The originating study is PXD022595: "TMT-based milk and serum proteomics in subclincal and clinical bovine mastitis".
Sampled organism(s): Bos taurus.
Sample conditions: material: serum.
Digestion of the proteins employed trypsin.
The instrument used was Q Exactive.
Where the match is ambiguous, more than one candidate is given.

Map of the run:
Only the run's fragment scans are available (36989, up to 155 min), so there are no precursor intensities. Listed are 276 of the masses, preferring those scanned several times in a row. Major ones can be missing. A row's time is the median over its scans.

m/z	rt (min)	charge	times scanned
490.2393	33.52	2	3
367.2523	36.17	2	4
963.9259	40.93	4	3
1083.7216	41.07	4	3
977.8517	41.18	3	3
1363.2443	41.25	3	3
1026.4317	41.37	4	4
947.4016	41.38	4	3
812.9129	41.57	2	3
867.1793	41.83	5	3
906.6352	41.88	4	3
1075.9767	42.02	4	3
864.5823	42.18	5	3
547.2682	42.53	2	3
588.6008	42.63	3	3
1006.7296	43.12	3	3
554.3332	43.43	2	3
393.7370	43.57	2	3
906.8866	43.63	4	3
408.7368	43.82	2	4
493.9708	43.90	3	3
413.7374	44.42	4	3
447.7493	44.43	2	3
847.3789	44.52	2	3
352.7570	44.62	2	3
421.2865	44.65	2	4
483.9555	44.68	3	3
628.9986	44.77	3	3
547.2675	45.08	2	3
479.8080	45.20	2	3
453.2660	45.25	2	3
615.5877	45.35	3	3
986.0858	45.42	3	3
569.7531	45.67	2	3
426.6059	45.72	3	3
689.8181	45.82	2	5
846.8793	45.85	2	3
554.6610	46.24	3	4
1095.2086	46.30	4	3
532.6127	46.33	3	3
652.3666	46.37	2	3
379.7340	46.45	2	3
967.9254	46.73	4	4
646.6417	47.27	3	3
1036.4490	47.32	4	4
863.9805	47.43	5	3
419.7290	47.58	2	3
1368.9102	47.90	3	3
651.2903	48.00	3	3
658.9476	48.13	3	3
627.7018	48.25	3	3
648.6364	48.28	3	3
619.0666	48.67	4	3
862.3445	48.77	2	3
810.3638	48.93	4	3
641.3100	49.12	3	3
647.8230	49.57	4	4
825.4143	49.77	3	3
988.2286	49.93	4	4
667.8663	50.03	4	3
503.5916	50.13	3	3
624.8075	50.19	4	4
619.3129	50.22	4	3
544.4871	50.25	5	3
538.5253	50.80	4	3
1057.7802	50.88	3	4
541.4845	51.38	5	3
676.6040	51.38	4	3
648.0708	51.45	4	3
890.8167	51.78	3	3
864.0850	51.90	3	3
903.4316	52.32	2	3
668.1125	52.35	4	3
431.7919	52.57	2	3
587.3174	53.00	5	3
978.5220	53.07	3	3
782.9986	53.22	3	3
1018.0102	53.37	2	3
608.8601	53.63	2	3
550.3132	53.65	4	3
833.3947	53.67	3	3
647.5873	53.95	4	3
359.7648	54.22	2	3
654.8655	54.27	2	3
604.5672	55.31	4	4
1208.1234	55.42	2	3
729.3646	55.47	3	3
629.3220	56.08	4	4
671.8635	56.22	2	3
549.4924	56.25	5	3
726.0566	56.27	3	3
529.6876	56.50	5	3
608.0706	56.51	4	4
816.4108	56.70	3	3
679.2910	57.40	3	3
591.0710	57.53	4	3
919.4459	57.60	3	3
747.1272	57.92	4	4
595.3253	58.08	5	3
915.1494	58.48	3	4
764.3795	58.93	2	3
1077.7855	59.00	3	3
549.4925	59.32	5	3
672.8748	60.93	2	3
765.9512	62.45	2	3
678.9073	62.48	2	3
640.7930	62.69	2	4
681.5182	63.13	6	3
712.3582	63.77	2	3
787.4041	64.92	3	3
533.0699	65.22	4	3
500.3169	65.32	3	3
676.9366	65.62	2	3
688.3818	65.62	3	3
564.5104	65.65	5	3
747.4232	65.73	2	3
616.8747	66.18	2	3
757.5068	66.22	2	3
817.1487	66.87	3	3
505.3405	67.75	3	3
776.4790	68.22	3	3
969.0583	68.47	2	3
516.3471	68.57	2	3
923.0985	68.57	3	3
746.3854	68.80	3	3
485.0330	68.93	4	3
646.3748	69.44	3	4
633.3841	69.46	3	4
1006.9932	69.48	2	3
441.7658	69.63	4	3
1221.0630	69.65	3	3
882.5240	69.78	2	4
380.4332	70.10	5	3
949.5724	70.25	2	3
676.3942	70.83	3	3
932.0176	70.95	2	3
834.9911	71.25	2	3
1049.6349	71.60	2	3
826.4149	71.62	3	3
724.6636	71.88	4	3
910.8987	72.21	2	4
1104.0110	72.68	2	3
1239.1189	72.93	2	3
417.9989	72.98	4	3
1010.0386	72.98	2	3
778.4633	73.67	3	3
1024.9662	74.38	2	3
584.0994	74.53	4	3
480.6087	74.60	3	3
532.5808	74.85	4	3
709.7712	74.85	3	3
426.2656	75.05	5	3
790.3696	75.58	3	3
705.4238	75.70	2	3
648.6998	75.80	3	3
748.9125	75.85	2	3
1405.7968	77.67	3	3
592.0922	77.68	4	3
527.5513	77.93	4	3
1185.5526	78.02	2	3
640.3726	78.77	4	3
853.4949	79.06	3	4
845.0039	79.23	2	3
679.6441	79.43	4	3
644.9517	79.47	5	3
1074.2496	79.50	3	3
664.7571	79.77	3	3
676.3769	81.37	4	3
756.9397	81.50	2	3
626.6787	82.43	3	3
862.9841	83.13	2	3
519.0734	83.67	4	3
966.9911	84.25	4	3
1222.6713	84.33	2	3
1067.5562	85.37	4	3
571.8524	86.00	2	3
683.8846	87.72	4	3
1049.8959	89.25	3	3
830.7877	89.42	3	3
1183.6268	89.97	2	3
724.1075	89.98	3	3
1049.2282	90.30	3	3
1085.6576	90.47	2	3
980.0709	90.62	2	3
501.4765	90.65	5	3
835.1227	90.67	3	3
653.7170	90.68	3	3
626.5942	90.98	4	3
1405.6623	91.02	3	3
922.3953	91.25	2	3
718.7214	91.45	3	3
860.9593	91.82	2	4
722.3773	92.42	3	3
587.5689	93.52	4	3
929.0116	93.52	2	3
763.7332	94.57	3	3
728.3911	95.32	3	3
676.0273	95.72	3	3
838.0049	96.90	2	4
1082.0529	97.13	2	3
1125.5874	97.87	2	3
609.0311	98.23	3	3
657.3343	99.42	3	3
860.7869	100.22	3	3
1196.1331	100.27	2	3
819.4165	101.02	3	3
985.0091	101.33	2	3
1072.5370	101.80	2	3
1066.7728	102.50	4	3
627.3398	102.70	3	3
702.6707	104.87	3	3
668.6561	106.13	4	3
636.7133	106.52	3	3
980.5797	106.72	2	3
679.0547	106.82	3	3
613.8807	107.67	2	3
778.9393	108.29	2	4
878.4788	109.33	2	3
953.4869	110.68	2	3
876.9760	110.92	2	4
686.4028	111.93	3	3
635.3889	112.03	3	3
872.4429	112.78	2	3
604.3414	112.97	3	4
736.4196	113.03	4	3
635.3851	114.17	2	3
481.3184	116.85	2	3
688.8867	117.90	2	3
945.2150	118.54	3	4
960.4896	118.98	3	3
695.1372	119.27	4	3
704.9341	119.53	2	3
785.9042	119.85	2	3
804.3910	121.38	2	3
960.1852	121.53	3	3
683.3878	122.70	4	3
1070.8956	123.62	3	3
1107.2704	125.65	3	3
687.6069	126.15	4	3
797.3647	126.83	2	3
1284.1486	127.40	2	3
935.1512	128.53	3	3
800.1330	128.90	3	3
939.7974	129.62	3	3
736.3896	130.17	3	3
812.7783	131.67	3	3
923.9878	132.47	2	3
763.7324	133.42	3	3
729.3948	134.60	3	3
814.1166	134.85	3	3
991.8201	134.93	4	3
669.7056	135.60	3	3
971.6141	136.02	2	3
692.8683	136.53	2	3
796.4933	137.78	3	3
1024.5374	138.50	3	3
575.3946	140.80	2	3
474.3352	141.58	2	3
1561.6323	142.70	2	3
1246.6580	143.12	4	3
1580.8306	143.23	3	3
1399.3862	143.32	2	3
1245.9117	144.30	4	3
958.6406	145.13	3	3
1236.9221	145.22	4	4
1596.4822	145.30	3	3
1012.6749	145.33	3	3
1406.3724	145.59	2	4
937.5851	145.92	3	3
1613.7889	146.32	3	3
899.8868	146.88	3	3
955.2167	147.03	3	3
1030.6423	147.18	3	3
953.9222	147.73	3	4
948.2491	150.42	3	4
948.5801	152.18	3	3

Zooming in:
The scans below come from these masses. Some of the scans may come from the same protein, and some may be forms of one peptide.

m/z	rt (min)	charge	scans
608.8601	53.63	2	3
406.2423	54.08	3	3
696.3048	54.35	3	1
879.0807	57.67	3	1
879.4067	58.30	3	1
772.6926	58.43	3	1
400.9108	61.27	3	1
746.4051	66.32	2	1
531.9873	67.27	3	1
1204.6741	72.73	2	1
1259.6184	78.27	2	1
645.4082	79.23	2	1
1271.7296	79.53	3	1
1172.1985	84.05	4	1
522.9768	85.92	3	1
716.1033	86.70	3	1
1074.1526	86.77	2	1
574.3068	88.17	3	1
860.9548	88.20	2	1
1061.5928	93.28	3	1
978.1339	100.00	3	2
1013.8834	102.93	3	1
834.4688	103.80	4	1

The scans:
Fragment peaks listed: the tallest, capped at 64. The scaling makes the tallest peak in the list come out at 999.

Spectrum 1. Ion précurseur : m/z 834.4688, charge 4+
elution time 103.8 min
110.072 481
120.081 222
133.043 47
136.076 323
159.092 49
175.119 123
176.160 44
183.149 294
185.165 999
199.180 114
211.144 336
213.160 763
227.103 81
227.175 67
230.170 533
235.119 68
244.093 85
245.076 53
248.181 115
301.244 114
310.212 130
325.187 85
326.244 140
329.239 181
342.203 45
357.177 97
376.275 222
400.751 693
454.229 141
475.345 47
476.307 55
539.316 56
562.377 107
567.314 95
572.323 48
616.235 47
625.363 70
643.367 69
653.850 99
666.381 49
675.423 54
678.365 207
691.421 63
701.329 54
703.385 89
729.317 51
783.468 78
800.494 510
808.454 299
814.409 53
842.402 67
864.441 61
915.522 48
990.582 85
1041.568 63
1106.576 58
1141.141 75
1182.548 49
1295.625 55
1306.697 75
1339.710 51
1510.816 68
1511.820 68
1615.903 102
Best candidate: IVLLDESFHPLNELVPLVYVEDPK[+229.1629]GNR - high
Peak labels: H immonium at 110.072 | F immonium at 120.081 | Y immonium at 136.076 | y1 at 175.119 | internal-PL-CO at 183.149 | a2 at 185.165 | internal-LL-CO at 199.180 | internal-PL at 211.144 | b2 at 213.160 | internal-LL at 227.175 | tag ion at 230.170 | internal-HP at 235.119 | internal-NE at 244.093 | internal-DE at 245.076 | internal-LVP at 310.212 | internal-PLN at 325.187 | b3 at 326.244 | internal-LLD at 342.203 | internal-LNE at 357.177 | y5^2 at 400.751 | internal-PLNE at 454.229 | internal-PLNEL at 567.314 | y8^2 at 572.323 | y9^2 at 653.850 | internal-PLNELV at 666.381 | y10^2 at 703.385 | y5-NH3 at 783.468 | y5 at 800.494 | y12^2 at 808.454 | y6 at 915.522 | y25^3 at 1041.568 | y18^2 at 1141.141 | y9 at 1306.697 | y12 at 1615.903

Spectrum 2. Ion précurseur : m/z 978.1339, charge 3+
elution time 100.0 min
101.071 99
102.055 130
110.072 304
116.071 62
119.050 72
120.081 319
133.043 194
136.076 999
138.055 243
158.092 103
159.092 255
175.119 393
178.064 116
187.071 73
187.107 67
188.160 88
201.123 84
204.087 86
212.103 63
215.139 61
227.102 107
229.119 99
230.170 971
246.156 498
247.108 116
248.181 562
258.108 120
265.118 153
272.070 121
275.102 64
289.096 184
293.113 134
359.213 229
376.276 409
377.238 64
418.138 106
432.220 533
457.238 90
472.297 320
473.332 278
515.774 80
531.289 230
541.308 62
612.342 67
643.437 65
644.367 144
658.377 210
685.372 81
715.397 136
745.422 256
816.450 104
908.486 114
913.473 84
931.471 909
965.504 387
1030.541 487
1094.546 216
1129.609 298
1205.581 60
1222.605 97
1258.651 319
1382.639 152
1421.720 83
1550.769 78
Best candidate: [+229.1629]-EIWGTDVVEYEC[+57.0215]QEGYTLVGEAR - very high
Peak labels: Q immonium at 101.071 | E immonium at 102.055 | C(cam) immonium at 133.043 | Y immonium at 136.076 | y1-NH3 at 158.092 | W immonium at 159.092 | y1 at 175.119 | internal-EG at 187.071 | internal-VE-CO at 201.123 | internal-TL at 215.139 | internal-VE at 229.119 | tag ion at 230.170 | y2 at 246.156 | internal-YT-H2O at 247.108 | internal-QE at 258.108 | internal-YT at 265.118 | internal-EY-H2O at 275.102 | internal-C[+57.0215]Q at 289.096 | internal-EY at 293.113 | b1 at 359.213 | internal-EC[+57.0215]Q at 418.138 | y4 at 432.220 | b2 at 472.297 | y5 at 531.289 | y6 at 644.367 | b3 at 658.377 | b4 at 715.397 | y7 at 745.422 | b5 at 816.450 | y8 at 908.486 | b6 at 931.471 | y9 at 965.504 | b7 at 1030.541 | y10 at 1094.546 | b8 at 1129.609 | y11-NH3 at 1205.581 | y11 at 1222.605 | b9 at 1258.651 | y12 at 1382.639 | b10 at 1421.720 | b11 at 1550.769

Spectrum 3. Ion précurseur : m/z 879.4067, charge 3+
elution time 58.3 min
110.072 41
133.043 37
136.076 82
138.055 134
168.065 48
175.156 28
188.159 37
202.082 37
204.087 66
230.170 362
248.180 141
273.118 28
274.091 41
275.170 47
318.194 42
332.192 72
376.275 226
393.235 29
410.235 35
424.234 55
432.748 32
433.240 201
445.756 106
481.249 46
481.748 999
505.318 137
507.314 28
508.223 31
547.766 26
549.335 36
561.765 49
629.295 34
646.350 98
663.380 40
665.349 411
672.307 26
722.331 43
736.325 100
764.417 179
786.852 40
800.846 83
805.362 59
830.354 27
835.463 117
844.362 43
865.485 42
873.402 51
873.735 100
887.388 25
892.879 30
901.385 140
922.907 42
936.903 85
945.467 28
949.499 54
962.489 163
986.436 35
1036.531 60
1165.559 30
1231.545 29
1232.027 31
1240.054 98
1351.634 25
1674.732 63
Best candidate: [+229.1629]-YRNPSN[+0.9840]C[+57.0215]YGEESNAVC[+57.0215]EK[+229.1629] - very high
Peak labels: C(cam) immonium at 133.043 | Y immonium at 136.076 | internal-SN at 202.082 | tag ion at 230.170 | internal-SNA at 273.118 | b2^2 at 275.170 | b3^2 at 332.192 | y1 at 376.275 | b1 at 393.235 | b5^2 at 424.234 | b6^2 at 481.748 | y2 at 505.318 | b2 at 549.335 | b7^2 at 561.765 | b3-NH3 at 646.350 | b3 at 663.380 | y3 at 665.349 | b10^2 at 736.325 | y4 at 764.417 | b11^2 at 800.846 | b12^2 at 844.362 | p-H2O^3 at 873.402 | p-NH3^3 at 873.735 | b13-NH3^2 at 892.879 | b13^2 at 901.385 | b14^2 at 936.903 | b6-NH3 at 945.467 | y6 at 949.499 | b6 at 962.489 | b15^2 at 986.436 | y7 at 1036.531 | y8 at 1165.559 | y10 at 1351.634 | y12 at 1674.732

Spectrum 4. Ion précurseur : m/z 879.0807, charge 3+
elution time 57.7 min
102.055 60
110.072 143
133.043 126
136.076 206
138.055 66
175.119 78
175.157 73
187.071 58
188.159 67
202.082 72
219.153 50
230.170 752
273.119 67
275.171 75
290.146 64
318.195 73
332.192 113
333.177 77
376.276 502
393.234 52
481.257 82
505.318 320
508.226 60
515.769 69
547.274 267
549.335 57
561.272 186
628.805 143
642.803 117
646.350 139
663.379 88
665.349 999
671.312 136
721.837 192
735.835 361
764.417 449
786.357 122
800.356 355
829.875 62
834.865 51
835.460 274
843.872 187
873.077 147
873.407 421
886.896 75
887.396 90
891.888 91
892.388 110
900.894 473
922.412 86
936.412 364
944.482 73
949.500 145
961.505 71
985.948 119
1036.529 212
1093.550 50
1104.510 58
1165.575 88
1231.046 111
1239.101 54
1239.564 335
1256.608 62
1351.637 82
Relative to scan 3, this peptide measures about 0.98 Da lighter. Shared peaks include that scan's y1, y2, y3, y4, y6, y7, y8 and y10. Moved by the same mass, divided by the ion's charge: scan 3's b6 to 961.505, b6^2 to 481.257, b7^2 to 561.272, b10^2 to 735.835, b11^2 to 800.356.
Best candidate: [+229.1629]-YRNPSNC[+57.0215]YGEESNAVC[+57.0215]EK[+229.1629] - very high
Peak labels: E immonium at 102.055 | C(cam) immonium at 133.043 | Y immonium at 136.076 | internal-GE at 187.071 | internal-SN at 202.082 | tag ion at 230.170 | internal-SNA at 273.119 | b2^2 at 275.171 | b3^2 at 332.192 | y3^2 at 333.177 | y1 at 376.276 | b1 at 393.234 | b6^2 at 481.257 | y2 at 505.318 | b2 at 549.335 | b7^2 at 561.272 | b8^2 at 642.803 | b3-NH3 at 646.350 | b3 at 663.379 | y3 at 665.349 | b9^2 at 671.312 | b10^2 at 735.835 | y4 at 764.417 | b11^2 at 800.356 | b12-H2O^2 at 834.865 | y5 at 835.460 | b12^2 at 843.872 | p-H2O^3 at 873.077 | p-NH3^3 at 873.407 | b13-H2O^2 at 891.888 | b13-NH3^2 at 892.388 | b13^2 at 900.894 | b14^2 at 936.412 | b6-NH3 at 944.482 | y6 at 949.500 | b6 at 961.505 | b15^2 at 985.948 | y7 at 1036.529 | b7-NH3 at 1104.510 | y8 at 1165.575 | y10 at 1351.637

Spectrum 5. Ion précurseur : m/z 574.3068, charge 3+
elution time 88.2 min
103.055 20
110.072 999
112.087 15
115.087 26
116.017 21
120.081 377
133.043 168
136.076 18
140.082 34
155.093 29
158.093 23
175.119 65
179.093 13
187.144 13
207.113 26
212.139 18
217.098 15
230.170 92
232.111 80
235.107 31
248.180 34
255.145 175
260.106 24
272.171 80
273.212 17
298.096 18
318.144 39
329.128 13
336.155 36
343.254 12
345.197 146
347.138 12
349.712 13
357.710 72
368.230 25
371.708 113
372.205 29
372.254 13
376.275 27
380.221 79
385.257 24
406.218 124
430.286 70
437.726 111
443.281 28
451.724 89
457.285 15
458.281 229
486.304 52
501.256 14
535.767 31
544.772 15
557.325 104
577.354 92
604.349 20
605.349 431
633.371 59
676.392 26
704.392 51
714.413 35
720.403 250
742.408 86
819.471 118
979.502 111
Best candidate: [+229.1629]-DLFHC[+57.0215]VSFTLPR - very high
Peak labels: H immonium at 110.072 | R-NH3 immonium at 112.087 | F immonium at 120.081 | C(cam) immonium at 133.043 | y1-NH3 at 158.093 | y1 at 175.119 | internal-SF-CO at 207.113 | internal-SF-H2O at 217.098 | tag ion at 230.170 | internal-C[+57.0215]V-CO at 232.111 | internal-SF at 235.107 | y2-NH3 at 255.145 | internal-C[+57.0215]V at 260.106 | y2 at 272.171 | internal-HC[+57.0215] at 298.096 | internal-SFT-H2O at 318.144 | internal-C[+57.0215]VS-H2O at 329.128 | internal-SFT at 336.155 | b1 at 345.197 | internal-C[+57.0215]VS at 347.138 | y3-NH3 at 368.230 | b4^2 at 371.708 | y3 at 385.257 | a2 at 430.286 | b5^2 at 451.724 | b2 at 458.281 | y4 at 486.304 | b6^2 at 501.256 | b7-H2O^2 at 535.767 | b7^2 at 544.772 | a3 at 577.354 | b3 at 605.349 | y5 at 633.371 | a4 at 714.413 | y6 at 720.403 | b4 at 742.408 | y7 at 819.471 | y8 at 979.502

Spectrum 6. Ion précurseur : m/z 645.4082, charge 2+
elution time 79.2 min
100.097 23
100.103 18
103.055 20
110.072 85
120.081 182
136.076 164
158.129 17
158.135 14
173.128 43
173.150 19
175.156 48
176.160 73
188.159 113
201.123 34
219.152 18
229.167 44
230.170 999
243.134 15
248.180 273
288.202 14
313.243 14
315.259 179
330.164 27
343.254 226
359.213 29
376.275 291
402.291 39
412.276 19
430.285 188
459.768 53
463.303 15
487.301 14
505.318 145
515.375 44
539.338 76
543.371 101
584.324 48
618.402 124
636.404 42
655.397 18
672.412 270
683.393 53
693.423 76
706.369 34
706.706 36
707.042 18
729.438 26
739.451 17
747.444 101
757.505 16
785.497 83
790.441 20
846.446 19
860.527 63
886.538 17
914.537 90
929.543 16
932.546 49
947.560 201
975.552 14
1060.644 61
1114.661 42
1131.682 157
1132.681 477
Best candidate: [+229.1629]-LSLEIEK[+229.1629] - very high
Peak labels: tag ion at 230.170 | a1 at 315.259 | internal-SLE at 330.164 | b1 at 343.254 | y1 at 376.275 | a2 at 402.291 | b2-H2O at 412.276 | b2 at 430.285 | y2 at 505.318 | a3 at 515.375 | b3 at 543.371 | y3 at 618.402 | p-H2O^2 at 636.404 | b4 at 672.412 | y4-H2O at 729.438 | y4 at 747.444 | a5 at 757.505 | b5 at 785.497 | y5 at 860.527 | a6 at 886.538 | b6 at 914.537 | y6-H2O at 929.543 | y6 at 947.560

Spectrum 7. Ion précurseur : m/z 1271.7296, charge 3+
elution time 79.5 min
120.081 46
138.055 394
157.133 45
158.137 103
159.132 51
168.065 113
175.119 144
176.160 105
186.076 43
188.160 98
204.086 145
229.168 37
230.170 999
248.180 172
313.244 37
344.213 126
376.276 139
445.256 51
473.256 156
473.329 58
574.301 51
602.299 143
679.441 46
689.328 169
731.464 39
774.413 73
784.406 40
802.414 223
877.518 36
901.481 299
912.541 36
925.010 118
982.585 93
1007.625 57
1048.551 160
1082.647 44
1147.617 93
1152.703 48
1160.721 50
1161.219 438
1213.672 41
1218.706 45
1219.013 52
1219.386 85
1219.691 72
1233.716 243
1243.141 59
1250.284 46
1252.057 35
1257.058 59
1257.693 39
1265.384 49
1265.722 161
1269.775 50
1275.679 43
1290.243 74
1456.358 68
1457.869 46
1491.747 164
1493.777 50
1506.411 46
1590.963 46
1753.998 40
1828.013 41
Best candidate: [+229.1629]-NEESLVFVQTDK[+229.1629]PIYK[+229.1629]PEQTVK[+229.1629]FR at M+1 - very high
Peak labels: F immonium at 120.081 | y1 at 175.119 | tag ion at 230.170 | b1 at 344.213 | a2 at 445.256 | b2 at 473.256 | a3 at 574.301 | b3 at 602.299 | y3 at 679.441 | b4 at 689.328 | internal-K[+229.1629]PIY at 731.464 | b5-H2O at 784.406 | b5 at 802.414 | y10^2 at 877.518 | b6 at 901.481 | internal-PEQTVK[+229.1629] at 912.541 | b12^2 at 925.010 | y12^2 at 982.585 | y6 at 1007.625 | b7 at 1048.551 | b8 at 1147.617 | y13-NH3^2 at 1152.703 | y13^2 at 1161.219 | y8 at 1233.716 | p-H2O^3 at 1265.384 | p-NH3^3 at 1265.722 | b9 at 1275.679 | b16^2 at 1290.243 | y18^2 at 1456.358 | b11 at 1491.747 | y9 at 1590.963

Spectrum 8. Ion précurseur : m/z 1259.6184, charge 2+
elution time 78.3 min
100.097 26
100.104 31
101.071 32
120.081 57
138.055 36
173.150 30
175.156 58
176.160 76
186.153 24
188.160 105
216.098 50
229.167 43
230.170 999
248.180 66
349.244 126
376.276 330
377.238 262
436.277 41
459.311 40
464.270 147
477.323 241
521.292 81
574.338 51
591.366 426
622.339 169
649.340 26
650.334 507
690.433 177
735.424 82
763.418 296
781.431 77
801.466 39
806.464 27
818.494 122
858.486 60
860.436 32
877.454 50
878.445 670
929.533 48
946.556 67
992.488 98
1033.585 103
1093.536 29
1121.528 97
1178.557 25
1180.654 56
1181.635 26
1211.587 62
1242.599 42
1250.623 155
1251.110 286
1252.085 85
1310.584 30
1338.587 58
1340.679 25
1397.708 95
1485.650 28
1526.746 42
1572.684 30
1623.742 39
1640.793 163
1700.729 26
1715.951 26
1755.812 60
Best candidate: [+229.1629]-FSGELN[+0.9840]NEGC[+57.0215]FSQQVNTK[+229.1629] - very high
Peak labels: Q immonium at 101.071 | F immonium at 120.081 | internal-SQ at 216.098 | tag ion at 230.170 | a1 at 349.244 | y1 at 376.276 | b1 at 377.238 | a2 at 436.277 | y2-H2O at 459.311 | b2 at 464.270 | y2 at 477.323 | b3 at 521.292 | y3-NH3 at 574.338 | y3 at 591.366 | a4 at 622.339 | b4 at 650.334 | y4 at 690.433 | a5 at 735.424 | b5 at 763.418 | y5-NH3 at 801.466 | y5 at 818.494 | b6-H2O at 860.436 | b6 at 878.445 | y6-NH3 at 929.533 | y6 at 946.556 | b7 at 992.488 | y7 at 1033.585 | a8 at 1093.536 | b8 at 1121.528 | b9 at 1178.557 | y8 at 1180.654 | p-H2O^2 at 1250.623 | p-NH3^2 at 1251.110 | a10 at 1310.584 | b10 at 1338.587 | y9 at 1340.679 | y10 at 1397.708 | b11 at 1485.650 | y11 at 1526.746 | b12 at 1572.684 | y12 at 1640.793 | b13 at 1700.729 | y13 at 1755.812

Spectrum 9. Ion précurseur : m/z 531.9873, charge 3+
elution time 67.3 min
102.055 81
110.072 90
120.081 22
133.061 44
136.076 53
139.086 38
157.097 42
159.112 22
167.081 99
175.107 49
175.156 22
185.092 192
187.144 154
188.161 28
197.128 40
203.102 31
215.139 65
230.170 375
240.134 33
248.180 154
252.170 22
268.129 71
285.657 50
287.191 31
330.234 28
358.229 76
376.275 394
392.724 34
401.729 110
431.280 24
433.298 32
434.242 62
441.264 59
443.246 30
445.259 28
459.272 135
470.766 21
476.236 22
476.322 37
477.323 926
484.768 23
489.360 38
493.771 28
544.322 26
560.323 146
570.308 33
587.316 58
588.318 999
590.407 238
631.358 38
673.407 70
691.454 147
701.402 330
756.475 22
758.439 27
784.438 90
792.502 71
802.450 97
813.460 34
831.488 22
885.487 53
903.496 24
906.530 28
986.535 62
Best candidate: [+229.1629]-GATEITTTITK[+229.1629] - very high
Peak labels: E immonium at 102.055 | internal-TT-CO at 175.107 | internal-TT-H2O at 185.092 | internal-IT-CO at 187.144 | internal-IT-H2O at 197.128 | internal-TT at 203.102 | internal-IT at 215.139 | tag ion at 230.170 | b1 at 287.191 | a2 at 330.234 | b2 at 358.229 | y1 at 376.275 | a3 at 431.280 | b3-H2O at 441.264 | b3 at 459.272 | y2 at 477.323 | a4 at 560.323 | b4-H2O at 570.308 | b4 at 588.318 | y3 at 590.407 | a5 at 673.407 | y4 at 691.454 | b5 at 701.402 | b6-H2O at 784.438 | y5 at 792.502 | b6 at 802.450 | b7-H2O at 885.487 | b7 at 903.496 | b8-H2O at 986.535

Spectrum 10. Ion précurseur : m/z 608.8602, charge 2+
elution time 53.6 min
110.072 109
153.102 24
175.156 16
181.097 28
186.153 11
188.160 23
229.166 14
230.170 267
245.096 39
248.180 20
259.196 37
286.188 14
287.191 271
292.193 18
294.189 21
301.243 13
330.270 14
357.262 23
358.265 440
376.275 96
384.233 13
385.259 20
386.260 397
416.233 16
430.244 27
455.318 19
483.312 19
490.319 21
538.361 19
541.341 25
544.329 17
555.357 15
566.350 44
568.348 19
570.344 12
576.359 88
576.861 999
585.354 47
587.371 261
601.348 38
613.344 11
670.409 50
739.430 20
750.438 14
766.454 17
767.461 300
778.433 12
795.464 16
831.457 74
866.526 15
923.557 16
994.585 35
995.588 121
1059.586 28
Best candidate: [+229.1629]-GVPM[+15.9949]PNK[+229.1629] - very high
Peak labels: tag ion at 230.170 | a1 at 259.196 | b1 at 287.191 | a2 at 358.265 | y1 at 376.275 | y5-CH4SO^2 at 384.233 | b2 at 386.260 | y5^2 at 416.233 | a3 at 455.318 | b3 at 483.312 | y2 at 490.319 | b4-CH4SO at 566.350 | y3-NH3 at 570.344 | p-CH4SO^2 at 576.861 | y3 at 587.371 | y4-CH4SO at 670.409 | y5-CH4SO at 767.461 | y5 at 831.457 | y6-CH4SO at 866.526

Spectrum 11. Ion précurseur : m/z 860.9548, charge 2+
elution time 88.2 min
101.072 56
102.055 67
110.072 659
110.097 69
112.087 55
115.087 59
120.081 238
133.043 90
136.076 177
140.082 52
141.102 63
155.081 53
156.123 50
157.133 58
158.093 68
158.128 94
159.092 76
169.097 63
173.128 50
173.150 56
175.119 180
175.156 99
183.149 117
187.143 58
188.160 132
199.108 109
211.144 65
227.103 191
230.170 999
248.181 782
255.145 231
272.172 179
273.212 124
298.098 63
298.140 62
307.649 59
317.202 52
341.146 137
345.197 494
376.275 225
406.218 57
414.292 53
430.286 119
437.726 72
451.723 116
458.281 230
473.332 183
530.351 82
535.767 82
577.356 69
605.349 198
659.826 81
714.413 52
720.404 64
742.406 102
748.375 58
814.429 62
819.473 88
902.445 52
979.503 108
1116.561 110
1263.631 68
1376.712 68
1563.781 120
Same neutral mass as scan 5, in a different charge state and at about the same time. Shared peaks include that scan's b2, b3, b4, y1, y2, y6, y7 and y8.
Best candidate: [+229.1629]-DLFHC[+57.0215]VSFTLPR - very high
Peak labels: H immonium at 110.072 | R-NH3 immonium at 112.087 | F immonium at 120.081 | C(cam) immonium at 133.043 | y1-NH3 at 158.093 | y1 at 175.119 | internal-LP-CO at 183.149 | internal-LP at 211.144 | tag ion at 230.170 | y2-NH3 at 255.145 | y2 at 272.172 | internal-HC[+57.0215] at 298.098 | a1 at 317.202 | b1 at 345.197 | a2 at 430.286 | b2 at 458.281 | b7-H2O^2 at 535.767 | a3 at 577.356 | b3 at 605.349 | b9-H2O^2 at 659.826 | a4 at 714.413 | y6 at 720.404 | b4 at 742.406 | y7 at 819.473 | b5 at 902.445 | y8 at 979.503 | y9 at 1116.561 | y10 at 1263.631 | y11 at 1376.712

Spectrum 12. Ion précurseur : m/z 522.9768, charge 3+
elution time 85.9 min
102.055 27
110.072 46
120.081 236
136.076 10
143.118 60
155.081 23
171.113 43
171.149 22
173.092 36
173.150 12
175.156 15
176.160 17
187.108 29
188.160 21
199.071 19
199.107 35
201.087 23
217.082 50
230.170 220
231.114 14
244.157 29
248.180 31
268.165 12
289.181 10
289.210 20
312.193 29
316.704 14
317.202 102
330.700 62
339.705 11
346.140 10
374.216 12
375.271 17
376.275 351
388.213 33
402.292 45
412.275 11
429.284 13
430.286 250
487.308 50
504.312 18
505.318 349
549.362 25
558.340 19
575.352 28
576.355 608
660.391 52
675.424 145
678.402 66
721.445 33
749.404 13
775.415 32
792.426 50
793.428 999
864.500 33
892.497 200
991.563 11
Best candidate: [+229.1629]-SLFTDVVAEK[+229.1629] - very high
Peak labels: E immonium at 102.055 | F immonium at 120.081 | internal-VA-CO at 143.118 | internal-VA at 171.113 | internal-AE-CO at 173.092 | internal-TD-H2O at 199.071 | internal-AE at 201.087 | internal-TD at 217.082 | tag ion at 230.170 | y2-H2O^2 at 244.157 | a1 at 289.210 | b1 at 317.202 | y1 at 376.275 | a2 at 402.292 | b2-H2O at 412.275 | b2 at 430.286 | y2-H2O at 487.308 | y2 at 505.318 | a3 at 549.362 | y3-H2O at 558.340 | y3 at 576.355 | b4-H2O at 660.391 | y4 at 675.424 | b4 at 678.402 | b5-H2O at 775.415 | b5 at 793.428 | a6 at 864.500 | b6 at 892.497 | b7 at 991.563

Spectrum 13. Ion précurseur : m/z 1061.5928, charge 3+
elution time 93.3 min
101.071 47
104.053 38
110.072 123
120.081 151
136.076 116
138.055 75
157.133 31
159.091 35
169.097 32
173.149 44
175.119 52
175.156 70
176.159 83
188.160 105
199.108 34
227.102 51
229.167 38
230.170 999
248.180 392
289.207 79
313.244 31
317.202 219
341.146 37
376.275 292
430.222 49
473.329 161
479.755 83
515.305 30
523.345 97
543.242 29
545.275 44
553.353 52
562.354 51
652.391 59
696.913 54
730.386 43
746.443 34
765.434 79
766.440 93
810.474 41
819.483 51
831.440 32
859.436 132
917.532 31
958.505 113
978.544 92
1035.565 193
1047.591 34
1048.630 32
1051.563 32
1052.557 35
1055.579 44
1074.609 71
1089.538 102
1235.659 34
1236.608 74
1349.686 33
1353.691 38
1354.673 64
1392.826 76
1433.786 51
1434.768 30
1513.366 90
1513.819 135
Best candidate: [+229.1629]-SPTSQEVMFLTIQVK[+229.1629]GPTQEFK[+229.1629] - very high
Peak labels: Q immonium at 101.071 | M immonium at 104.053 | F immonium at 120.081 | tag ion at 230.170 | a1 at 289.207 | b1 at 317.202 | y1 at 376.275 | b3 at 515.305 | y2 at 523.345 | internal-PTSQE at 543.242 | y3 at 652.391 | y8^2 at 696.913 | b5 at 730.386 | y9^2 at 746.443 | y10^2 at 810.474 | a6 at 831.440 | b6 at 859.436 | y12^2 at 917.532 | b7 at 958.505 | y6 at 978.544 | y7 at 1035.565 | p-H2O^3 at 1055.579 | b15^2 at 1074.609 | b8 at 1089.538 | b9 at 1236.608 | b10 at 1349.686 | y8 at 1392.826 | y21^2 at 1433.786

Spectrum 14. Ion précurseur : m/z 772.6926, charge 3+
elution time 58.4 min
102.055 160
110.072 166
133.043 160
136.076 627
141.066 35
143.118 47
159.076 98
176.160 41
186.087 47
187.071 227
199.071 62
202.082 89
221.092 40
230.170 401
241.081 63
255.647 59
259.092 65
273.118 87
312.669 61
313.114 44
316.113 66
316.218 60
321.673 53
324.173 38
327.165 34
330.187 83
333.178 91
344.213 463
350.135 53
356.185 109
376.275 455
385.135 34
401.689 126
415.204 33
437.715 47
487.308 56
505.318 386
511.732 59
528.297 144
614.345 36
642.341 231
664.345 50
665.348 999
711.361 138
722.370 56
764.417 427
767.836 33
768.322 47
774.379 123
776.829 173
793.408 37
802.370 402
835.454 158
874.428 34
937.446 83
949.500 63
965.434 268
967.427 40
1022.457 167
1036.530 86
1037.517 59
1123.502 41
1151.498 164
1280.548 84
Relative to scan 4, the neutral mass is about 319.16 Da lighter. Recurring here: that scan's y1, y2, y3, y3^2, y4, y5, y6 and y7. Shifted by that mass: scan 4's b3 to 344.213 (b1 here), b6 to 642.341 (b4 here).
Best candidate: [+229.1629]-NPSNC[+57.0215]YGEESNAVC[+57.0215]EK[+229.1629] - very high
Peak labels: E immonium at 102.055 | C(cam) immonium at 133.043 | Y immonium at 136.076 | internal-GE-CO at 159.076 | internal-NA at 186.087 | internal-GE at 187.071 | internal-SN at 202.082 | internal-YG at 221.092 | tag ion at 230.170 | internal-EE-H2O at 241.081 | internal-EE at 259.092 | internal-SNA at 273.118 | internal-GEE at 316.113 | a1 at 316.218 | y3-H2O^2 at 324.173 | y3^2 at 333.178 | b1 at 344.213 | internal-YGE at 350.135 | y1 at 376.275 | y2-H2O at 487.308 | y2 at 505.318 | b3 at 528.297 | a4 at 614.345 | b4 at 642.341 | y3 at 665.348 | y4 at 764.417 | a5 at 774.379 | b5 at 802.370 | y5 at 835.454 | y6 at 949.500 | b6 at 965.434 | b7 at 1022.457 | y7 at 1036.530 | a8 at 1123.502 | b8 at 1151.498 | b9 at 1280.548

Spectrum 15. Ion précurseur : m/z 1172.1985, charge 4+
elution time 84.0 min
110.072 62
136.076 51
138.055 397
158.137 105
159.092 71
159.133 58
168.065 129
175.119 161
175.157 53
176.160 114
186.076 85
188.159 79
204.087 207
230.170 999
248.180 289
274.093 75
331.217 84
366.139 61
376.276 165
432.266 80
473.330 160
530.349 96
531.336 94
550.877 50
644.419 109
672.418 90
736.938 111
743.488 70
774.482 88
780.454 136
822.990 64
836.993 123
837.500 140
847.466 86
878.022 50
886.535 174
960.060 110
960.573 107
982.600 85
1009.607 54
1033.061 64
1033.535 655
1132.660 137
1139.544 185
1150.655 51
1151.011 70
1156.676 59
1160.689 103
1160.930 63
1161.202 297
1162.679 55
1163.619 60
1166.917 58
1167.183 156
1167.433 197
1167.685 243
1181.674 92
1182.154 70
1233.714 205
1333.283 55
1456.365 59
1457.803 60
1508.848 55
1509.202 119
Best candidate: [+229.1629]-TTVLVK[+229.1629]NEESLVFVQTDK[+229.1629]PIYK[+229.1629]PEQTVK[+229.1629]FR at M+3 - very high
Peak labels: Y immonium at 136.076 | y1 at 175.119 | tag ion at 230.170 | b1 at 331.217 | b2 at 432.266 | b3 at 531.336 | b6^2 at 550.877 | b4 at 644.419 | b8^2 at 672.418 | b9^2 at 736.938 | b5 at 743.488 | y13^3 at 774.482 | b10^2 at 780.454 | b11^2 at 836.993 | b11^2 13C at 837.500 | b12-NH3^2 at 878.022 | b12^2 at 886.535 | b13^2 at 960.060 | y12^2 at 982.600 | b14^2 at 1009.607 | y13^2 at 1161.202 | p-NH3^4 at 1167.183 | p-NH3^4 13C at 1167.433 | p-NH3^4 13C2 at 1167.685 | b17^2 at 1181.674 | y8 at 1233.714 | y16^2 at 1333.283 | y18^2 at 1456.365

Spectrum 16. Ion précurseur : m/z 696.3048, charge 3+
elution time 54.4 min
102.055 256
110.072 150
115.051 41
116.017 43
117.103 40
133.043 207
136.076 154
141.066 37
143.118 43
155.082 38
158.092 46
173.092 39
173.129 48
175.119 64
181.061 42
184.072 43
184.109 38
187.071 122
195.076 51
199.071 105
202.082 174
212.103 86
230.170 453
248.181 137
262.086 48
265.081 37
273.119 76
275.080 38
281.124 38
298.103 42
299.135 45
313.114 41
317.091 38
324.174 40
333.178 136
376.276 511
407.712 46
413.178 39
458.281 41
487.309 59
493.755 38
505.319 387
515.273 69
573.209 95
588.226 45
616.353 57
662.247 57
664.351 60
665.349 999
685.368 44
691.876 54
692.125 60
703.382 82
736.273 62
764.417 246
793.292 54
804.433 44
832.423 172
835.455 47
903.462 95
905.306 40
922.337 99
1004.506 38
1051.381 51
Against scan 14, this peptide measures about 229.16 Da lighter. Shared peaks include that scan's y1, y2, y3, y3^2, y4 and y5. Moved by the same mass: that scan's b3 to 299.135, b4 to 413.178, b5 to 573.209, b6 to 736.273, b7 to 793.292.
Best candidate: NPSNC[+57.0215]YGEESNAVC[+57.0215]EK[+229.1629] - very high
Peak labels: E immonium at 102.055 | C(cam) immonium at 133.043 | Y immonium at 136.076 | internal-SN-H2O at 184.072 | a2 at 184.109 | internal-GE at 187.071 | b2-NH3 at 195.076 | internal-SN at 202.082 | b2 at 212.103 | tag ion at 230.170 | internal-SNA at 273.119 | internal-NC[+57.0215] at 275.080 | b3-H2O at 281.124 | b3 at 299.135 | y3-H2O^2 at 324.174 | y3^2 at 333.178 | y1 at 376.276 | b4 at 413.178 | y2-H2O at 487.309 | y2 at 505.319 | b5 at 573.209 | y3 at 665.349 | b6 at 736.273 | y4 at 764.417 | b7 at 793.292 | y5 at 835.455 | b8-NH3 at 905.306 | b8 at 922.337 | b9 at 1051.381

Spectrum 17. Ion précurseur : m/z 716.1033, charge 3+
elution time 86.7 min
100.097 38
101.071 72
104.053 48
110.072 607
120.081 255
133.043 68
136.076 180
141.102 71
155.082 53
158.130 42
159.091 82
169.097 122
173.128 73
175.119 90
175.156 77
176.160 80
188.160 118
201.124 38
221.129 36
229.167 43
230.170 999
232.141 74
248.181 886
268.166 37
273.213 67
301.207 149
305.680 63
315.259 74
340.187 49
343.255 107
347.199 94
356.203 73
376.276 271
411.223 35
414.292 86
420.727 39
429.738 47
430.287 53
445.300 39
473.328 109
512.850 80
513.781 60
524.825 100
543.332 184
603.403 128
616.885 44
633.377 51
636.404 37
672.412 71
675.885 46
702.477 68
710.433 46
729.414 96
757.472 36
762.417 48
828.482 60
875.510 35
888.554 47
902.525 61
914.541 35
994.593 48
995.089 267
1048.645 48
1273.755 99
Compared with scan 6, the neutral mass is about 856.49 Da heavier. Shared peaks include that scan's b1, b2, b4, b6 and y1.
Best candidate: [+229.1629]-LSLEIEK[+229.1629]LEQEK[+229.1629] - high
Peak labels: Q immonium at 101.071 | tag ion at 230.170 | a1 at 315.259 | b1 at 343.255 | y1 at 376.276 | b2 at 430.287 | y6^2 at 616.885 | y3 at 633.377 | b7^2 at 636.404 | b4 at 672.412 | p-NH3^3 at 710.433 | b9^2 at 757.472 | y4 at 762.417 | y5 at 875.510 | y11^2 at 902.525 | b6 at 914.541

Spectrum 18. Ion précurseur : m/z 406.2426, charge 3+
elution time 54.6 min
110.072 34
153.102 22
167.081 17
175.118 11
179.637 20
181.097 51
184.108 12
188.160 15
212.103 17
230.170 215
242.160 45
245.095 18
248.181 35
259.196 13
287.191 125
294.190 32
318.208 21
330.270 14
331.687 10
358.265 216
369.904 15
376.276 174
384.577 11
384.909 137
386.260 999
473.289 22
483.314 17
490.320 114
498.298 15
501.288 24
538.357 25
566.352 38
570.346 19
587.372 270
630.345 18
Same neutral mass as scan 10, in a different charge state. Recurring here: scan 10's b1, b2, b3, y1, y2 and y3.
Best candidate: [+229.1629]-GVPM[+15.9949]PNK[+229.1629] - very high
Peak labels: internal-PN-CO at 184.108 | internal-PN at 212.103 | tag ion at 230.170 | internal-PM[+15.9949] at 245.095 | a1 at 259.196 | b1 at 287.191 | y3^2 at 294.190 | a2 at 358.265 | y1 at 376.276 | p-CH4SO^3 at 384.909 | b2 at 386.260 | y2-NH3 at 473.289 | b3 at 483.314 | y2 at 490.320 | b4-CH4SO at 566.352 | y3-NH3 at 570.346 | y3 at 587.372 | b4 at 630.345

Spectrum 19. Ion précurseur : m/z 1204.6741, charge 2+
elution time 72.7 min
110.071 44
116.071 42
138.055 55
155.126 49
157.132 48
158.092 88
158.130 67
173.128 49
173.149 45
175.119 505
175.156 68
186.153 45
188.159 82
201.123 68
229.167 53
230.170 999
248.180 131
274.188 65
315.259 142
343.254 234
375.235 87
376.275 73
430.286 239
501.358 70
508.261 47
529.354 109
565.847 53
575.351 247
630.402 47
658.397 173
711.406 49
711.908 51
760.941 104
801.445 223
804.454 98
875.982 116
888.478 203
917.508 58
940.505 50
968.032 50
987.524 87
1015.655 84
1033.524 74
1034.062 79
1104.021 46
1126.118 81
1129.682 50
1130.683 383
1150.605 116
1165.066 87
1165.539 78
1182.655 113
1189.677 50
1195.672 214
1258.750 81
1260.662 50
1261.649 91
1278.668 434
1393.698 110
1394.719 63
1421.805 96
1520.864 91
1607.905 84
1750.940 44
Best candidate: [+229.1629]-LSVEK[+229.1629]DQYVSPETVTVR - very high
Peak labels: y1-NH3 at 158.092 | internal-TV-CO at 173.128 | y1 at 175.119 | internal-TV at 201.123 | tag ion at 230.170 | y2 at 274.188 | a1 at 315.259 | b1 at 343.254 | y3 at 375.235 | b2 at 430.286 | a3 at 501.358 | b3 at 529.354 | y5 at 575.351 | a4 at 630.402 | b4 at 658.397 | b8^2 at 711.406 | b8^2 13C at 711.908 | b9^2 at 760.941 | y7 at 801.445 | b10^2 at 804.454 | y13^2 at 875.982 | y8 at 888.478 | b12^2 at 917.508 | y14^2 at 940.505 | b13^2 at 968.032 | b5 at 1015.655 | b6 at 1130.683 | y10 at 1150.605 | p-H2O^2 at 1195.672 | b7 at 1258.750 | y11-H2O at 1260.662 | y11-NH3 at 1261.649 | y11 at 1278.668 | y12 at 1393.698 | b8 at 1421.805 | b9 at 1520.864 | b10 at 1607.905 | y13 at 1750.940

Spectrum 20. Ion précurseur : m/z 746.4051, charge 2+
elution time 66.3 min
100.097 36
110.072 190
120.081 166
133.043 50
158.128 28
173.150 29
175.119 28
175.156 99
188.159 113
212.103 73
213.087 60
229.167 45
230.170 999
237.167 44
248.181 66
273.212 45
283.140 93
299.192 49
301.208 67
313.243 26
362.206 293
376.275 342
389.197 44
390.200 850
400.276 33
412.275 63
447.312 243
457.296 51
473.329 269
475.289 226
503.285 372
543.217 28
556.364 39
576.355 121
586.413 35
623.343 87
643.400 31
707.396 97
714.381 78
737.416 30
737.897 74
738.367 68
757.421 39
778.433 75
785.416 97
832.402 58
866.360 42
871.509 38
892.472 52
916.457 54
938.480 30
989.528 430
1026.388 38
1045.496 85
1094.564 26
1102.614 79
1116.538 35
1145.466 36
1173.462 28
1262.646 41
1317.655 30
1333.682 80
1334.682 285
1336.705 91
Best candidate: [+229.1629]-C[+57.0215]LPNAMEAK[+229.1629] - very high
Peak labels: C(cam) immonium at 133.043 | internal-PN at 212.103 | tag ion at 230.170 | internal-PNA at 283.140 | a1 at 362.206 | y1 at 376.275 | b1 at 390.200 | y2 at 447.312 | a2 at 475.289 | b2 at 503.285 | y3 at 576.355 | y4 at 707.396 | b4 at 714.381 | p-NH3^2 at 737.897 | a5 at 757.421 | y5 at 778.433 | b5 at 785.416 | y6 at 892.472 | b6 at 916.457 | y7 at 989.528 | b7 at 1045.496 | y8 at 1102.614 | b8 at 1116.538

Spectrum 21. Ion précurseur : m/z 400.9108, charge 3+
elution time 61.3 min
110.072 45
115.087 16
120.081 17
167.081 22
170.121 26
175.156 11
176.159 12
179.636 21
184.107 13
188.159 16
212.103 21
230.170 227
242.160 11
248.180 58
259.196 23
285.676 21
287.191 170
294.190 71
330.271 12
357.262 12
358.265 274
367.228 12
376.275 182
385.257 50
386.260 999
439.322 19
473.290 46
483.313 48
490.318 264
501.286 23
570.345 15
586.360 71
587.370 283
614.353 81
Compared with scan 10, the neutral mass is about 16.00 Da lighter. The peaks in common include that scan's b1, b2, b3, y1, y2 and y3.
Best candidate: [+229.1629]-GVPMPNK[+229.1629] - very high
Peak labels: internal-PN-CO at 184.107 | internal-PN at 212.103 | tag ion at 230.170 | a1 at 259.196 | y3-NH3^2 at 285.676 | b1 at 287.191 | y3^2 at 294.190 | a2 at 358.265 | y1 at 376.275 | b2 at 386.260 | y2-NH3 at 473.290 | b3 at 483.313 | y2 at 490.318 | y3-NH3 at 570.345 | a4 at 586.360 | y3 at 587.370 | b4 at 614.353

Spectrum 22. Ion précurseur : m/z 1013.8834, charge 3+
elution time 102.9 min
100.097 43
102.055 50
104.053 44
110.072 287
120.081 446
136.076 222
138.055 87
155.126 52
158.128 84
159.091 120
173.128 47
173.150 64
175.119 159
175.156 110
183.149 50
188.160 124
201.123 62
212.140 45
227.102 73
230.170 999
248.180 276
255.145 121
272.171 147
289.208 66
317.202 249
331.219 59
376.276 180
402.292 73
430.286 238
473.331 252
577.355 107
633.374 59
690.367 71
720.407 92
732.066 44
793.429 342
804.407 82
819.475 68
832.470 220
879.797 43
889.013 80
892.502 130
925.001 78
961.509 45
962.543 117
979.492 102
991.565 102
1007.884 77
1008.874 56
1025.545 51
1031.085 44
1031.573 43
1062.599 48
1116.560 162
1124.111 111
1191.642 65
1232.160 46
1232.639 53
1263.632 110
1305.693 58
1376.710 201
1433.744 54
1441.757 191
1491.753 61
Relative to scan 5, the neutral mass is about 1318.73 Da heavier. Shared peaks include that scan's y1, y2, y5, y6, y7 and y8. Moved by the same mass, divided by the ion's charge: that scan's b4^2 to 1031.085 (b14^2 here).
Best candidate: [+229.1629]-SLFTDVVAEK[+229.1629]DLFHC[+57.0215]VSFTLPR - very high
Peak labels: E immonium at 102.055 | H immonium at 110.072 | F immonium at 120.081 | y1 at 175.119 | tag ion at 230.170 | y2-NH3 at 255.145 | y2 at 272.171 | a1 at 289.208 | b1 at 317.202 | a2 at 402.292 | b2 at 430.286 | b3 at 577.355 | y5 at 633.374 | y6 at 720.407 | b5 at 793.429 | y7 at 819.475 | b11^2 at 832.470 | b12^2 at 889.013 | b6 at 892.502 | y13^2 at 925.001 | b13^2 at 962.543 | y8 at 979.492 | b7 at 991.565 | p-H2O^3 at 1007.884 | b14^2 at 1031.085 | b8 at 1062.599 | y9 at 1116.560 | y17^2 at 1124.111 | b9 at 1191.642 | y19^2 at 1232.160 | y10 at 1263.632 | y20^2 at 1305.693 | y11 at 1376.710 | y12 at 1491.753

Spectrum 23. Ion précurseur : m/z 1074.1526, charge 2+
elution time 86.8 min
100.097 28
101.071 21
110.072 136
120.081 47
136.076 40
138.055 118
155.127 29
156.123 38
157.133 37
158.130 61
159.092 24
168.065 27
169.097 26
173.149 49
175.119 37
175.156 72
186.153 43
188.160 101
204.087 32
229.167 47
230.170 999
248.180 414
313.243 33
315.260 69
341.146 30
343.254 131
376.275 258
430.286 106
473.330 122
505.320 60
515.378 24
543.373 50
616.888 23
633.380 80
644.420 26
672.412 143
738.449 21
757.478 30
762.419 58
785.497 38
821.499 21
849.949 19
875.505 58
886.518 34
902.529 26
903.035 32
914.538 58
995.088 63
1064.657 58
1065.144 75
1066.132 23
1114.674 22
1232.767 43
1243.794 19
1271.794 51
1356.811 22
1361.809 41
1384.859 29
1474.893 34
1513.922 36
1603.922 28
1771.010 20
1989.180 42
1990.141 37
Best candidate: [+229.1629]-LSLEIEK[+229.1629]LEQEK[+229.1629] at M+1 - very high
Peak labels: Q immonium at 101.071 | tag ion at 230.170 | a1 at 315.260 | b1 at 343.254 | y1 at 376.275 | b2 at 430.286 | y2 at 505.320 | a3 at 515.378 | b3 at 543.373 | y6^2 at 616.888 | y3 at 633.380 | a4 at 644.420 | b4 at 672.412 | b9^2 at 757.478 | y4 at 762.419 | b5 at 785.497 | b10^2 at 821.499 | y5 at 875.505 | y11^2 at 902.529 | y11^2 13C at 903.035 | b6 at 914.538 | p-H2O^2 at 1064.657 | p-NH3^2 at 1065.144 | y6 at 1232.767 | b7 at 1271.794 | y7 at 1361.809 | y8 at 1474.893 | b9 at 1513.922 | y9 at 1603.922 | b11 at 1771.010

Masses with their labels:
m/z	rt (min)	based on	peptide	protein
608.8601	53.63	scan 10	[+229.1629]-GVPM[+15.9949]PNK[+229.1629]	A2M
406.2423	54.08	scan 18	[+229.1629]-GVPM[+15.9949]PNK[+229.1629]	A2M
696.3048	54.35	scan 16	NPSNC[+57.0215]YGEESNAVC[+57.0215]EK[+229.1629]	A2M
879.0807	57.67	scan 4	[+229.1629]-YRNPSNC[+57.0215]YGEESNAVC[+57.0215]EK[+229.1629]	A2M
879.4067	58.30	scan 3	[+229.1629]-YRNPSN[+0.9840]C[+57.0215]YGEESNAVC[+57.0215]EK[+229.1629]	A2M
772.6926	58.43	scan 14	[+229.1629]-NPSNC[+57.0215]YGEESNAVC[+57.0215]EK[+229.1629]	A2M
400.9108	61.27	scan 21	[+229.1629]-GVPMPNK[+229.1629]	A2M
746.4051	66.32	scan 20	[+229.1629]-C[+57.0215]LPNAMEAK[+229.1629]	Sushi domain-containing protein (G3N0S9)
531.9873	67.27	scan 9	[+229.1629]-GATEITTTITK[+229.1629]	A2M
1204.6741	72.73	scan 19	[+229.1629]-LSVEK[+229.1629]DQYVSPETVTVR	Sushi domain-containing protein (G3N0S9)
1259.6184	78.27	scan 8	[+229.1629]-FSGELN[+0.9840]NEGC[+57.0215]FSQQVNTK[+229.1629]	A2M
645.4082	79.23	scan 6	[+229.1629]-LSLEIEK[+229.1629]	Sushi domain-containing protein (G3N0S9)
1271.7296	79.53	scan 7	[+229.1629]-NEESLVFVQTDK[+229.1629]PIYK[+229.1629]PEQTVK[+229.1629]FR at M+1	A2M
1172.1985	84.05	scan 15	[+229.1629]-TTVLVK[+229.1629]NEESLVFVQTDK[+229.1629]PIYK[+229.1629]PEQTVK[+229.1629]FR at M+3	A2M
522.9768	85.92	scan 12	[+229.1629]-SLFTDVVAEK[+229.1629]	A2M
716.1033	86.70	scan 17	[+229.1629]-LSLEIEK[+229.1629]LEQEK[+229.1629]	Sushi domain-containing protein (G3N0S9)
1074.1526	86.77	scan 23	[+229.1629]-LSLEIEK[+229.1629]LEQEK[+229.1629] at M+1	Sushi domain-containing protein (G3N0S9)
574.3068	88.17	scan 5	[+229.1629]-DLFHC[+57.0215]VSFTLPR	A2M
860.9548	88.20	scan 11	[+229.1629]-DLFHC[+57.0215]VSFTLPR	A2M
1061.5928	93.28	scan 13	[+229.1629]-SPTSQEVMFLTIQVK[+229.1629]GPTQEFK[+229.1629]	A2M
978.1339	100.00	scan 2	[+229.1629]-EIWGTDVVEYEC[+57.0215]QEGYTLVGEAR	Sushi domain-containing protein (G3N0S9)
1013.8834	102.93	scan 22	[+229.1629]-SLFTDVVAEK[+229.1629]DLFHC[+57.0215]VSFTLPR	A2M
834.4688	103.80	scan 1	IVLLDESFHPLNELVPLVYVEDPK[+229.1629]GNR	A2M

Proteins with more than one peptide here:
- Scans 1, 3, 4, 5, 7, 8, 9, 10, 11, 12, 13, 14, 15, 16, 18, 21 and 22: 12 peptides of Alpha-2-macroglobulin (A2M, Q7SIH1). These scans cover residues 72-115, 118-174, 272-307, 339-349 and 376-382 of its 1510 residues.
- Scans 2, 6, 17, 19, 20 and 23: 5 peptides of Sushi domain-containing protein (G3N0S9). These scans cover residues 44-66, 95-111, 159-167 and 175-186 of its 192 residues.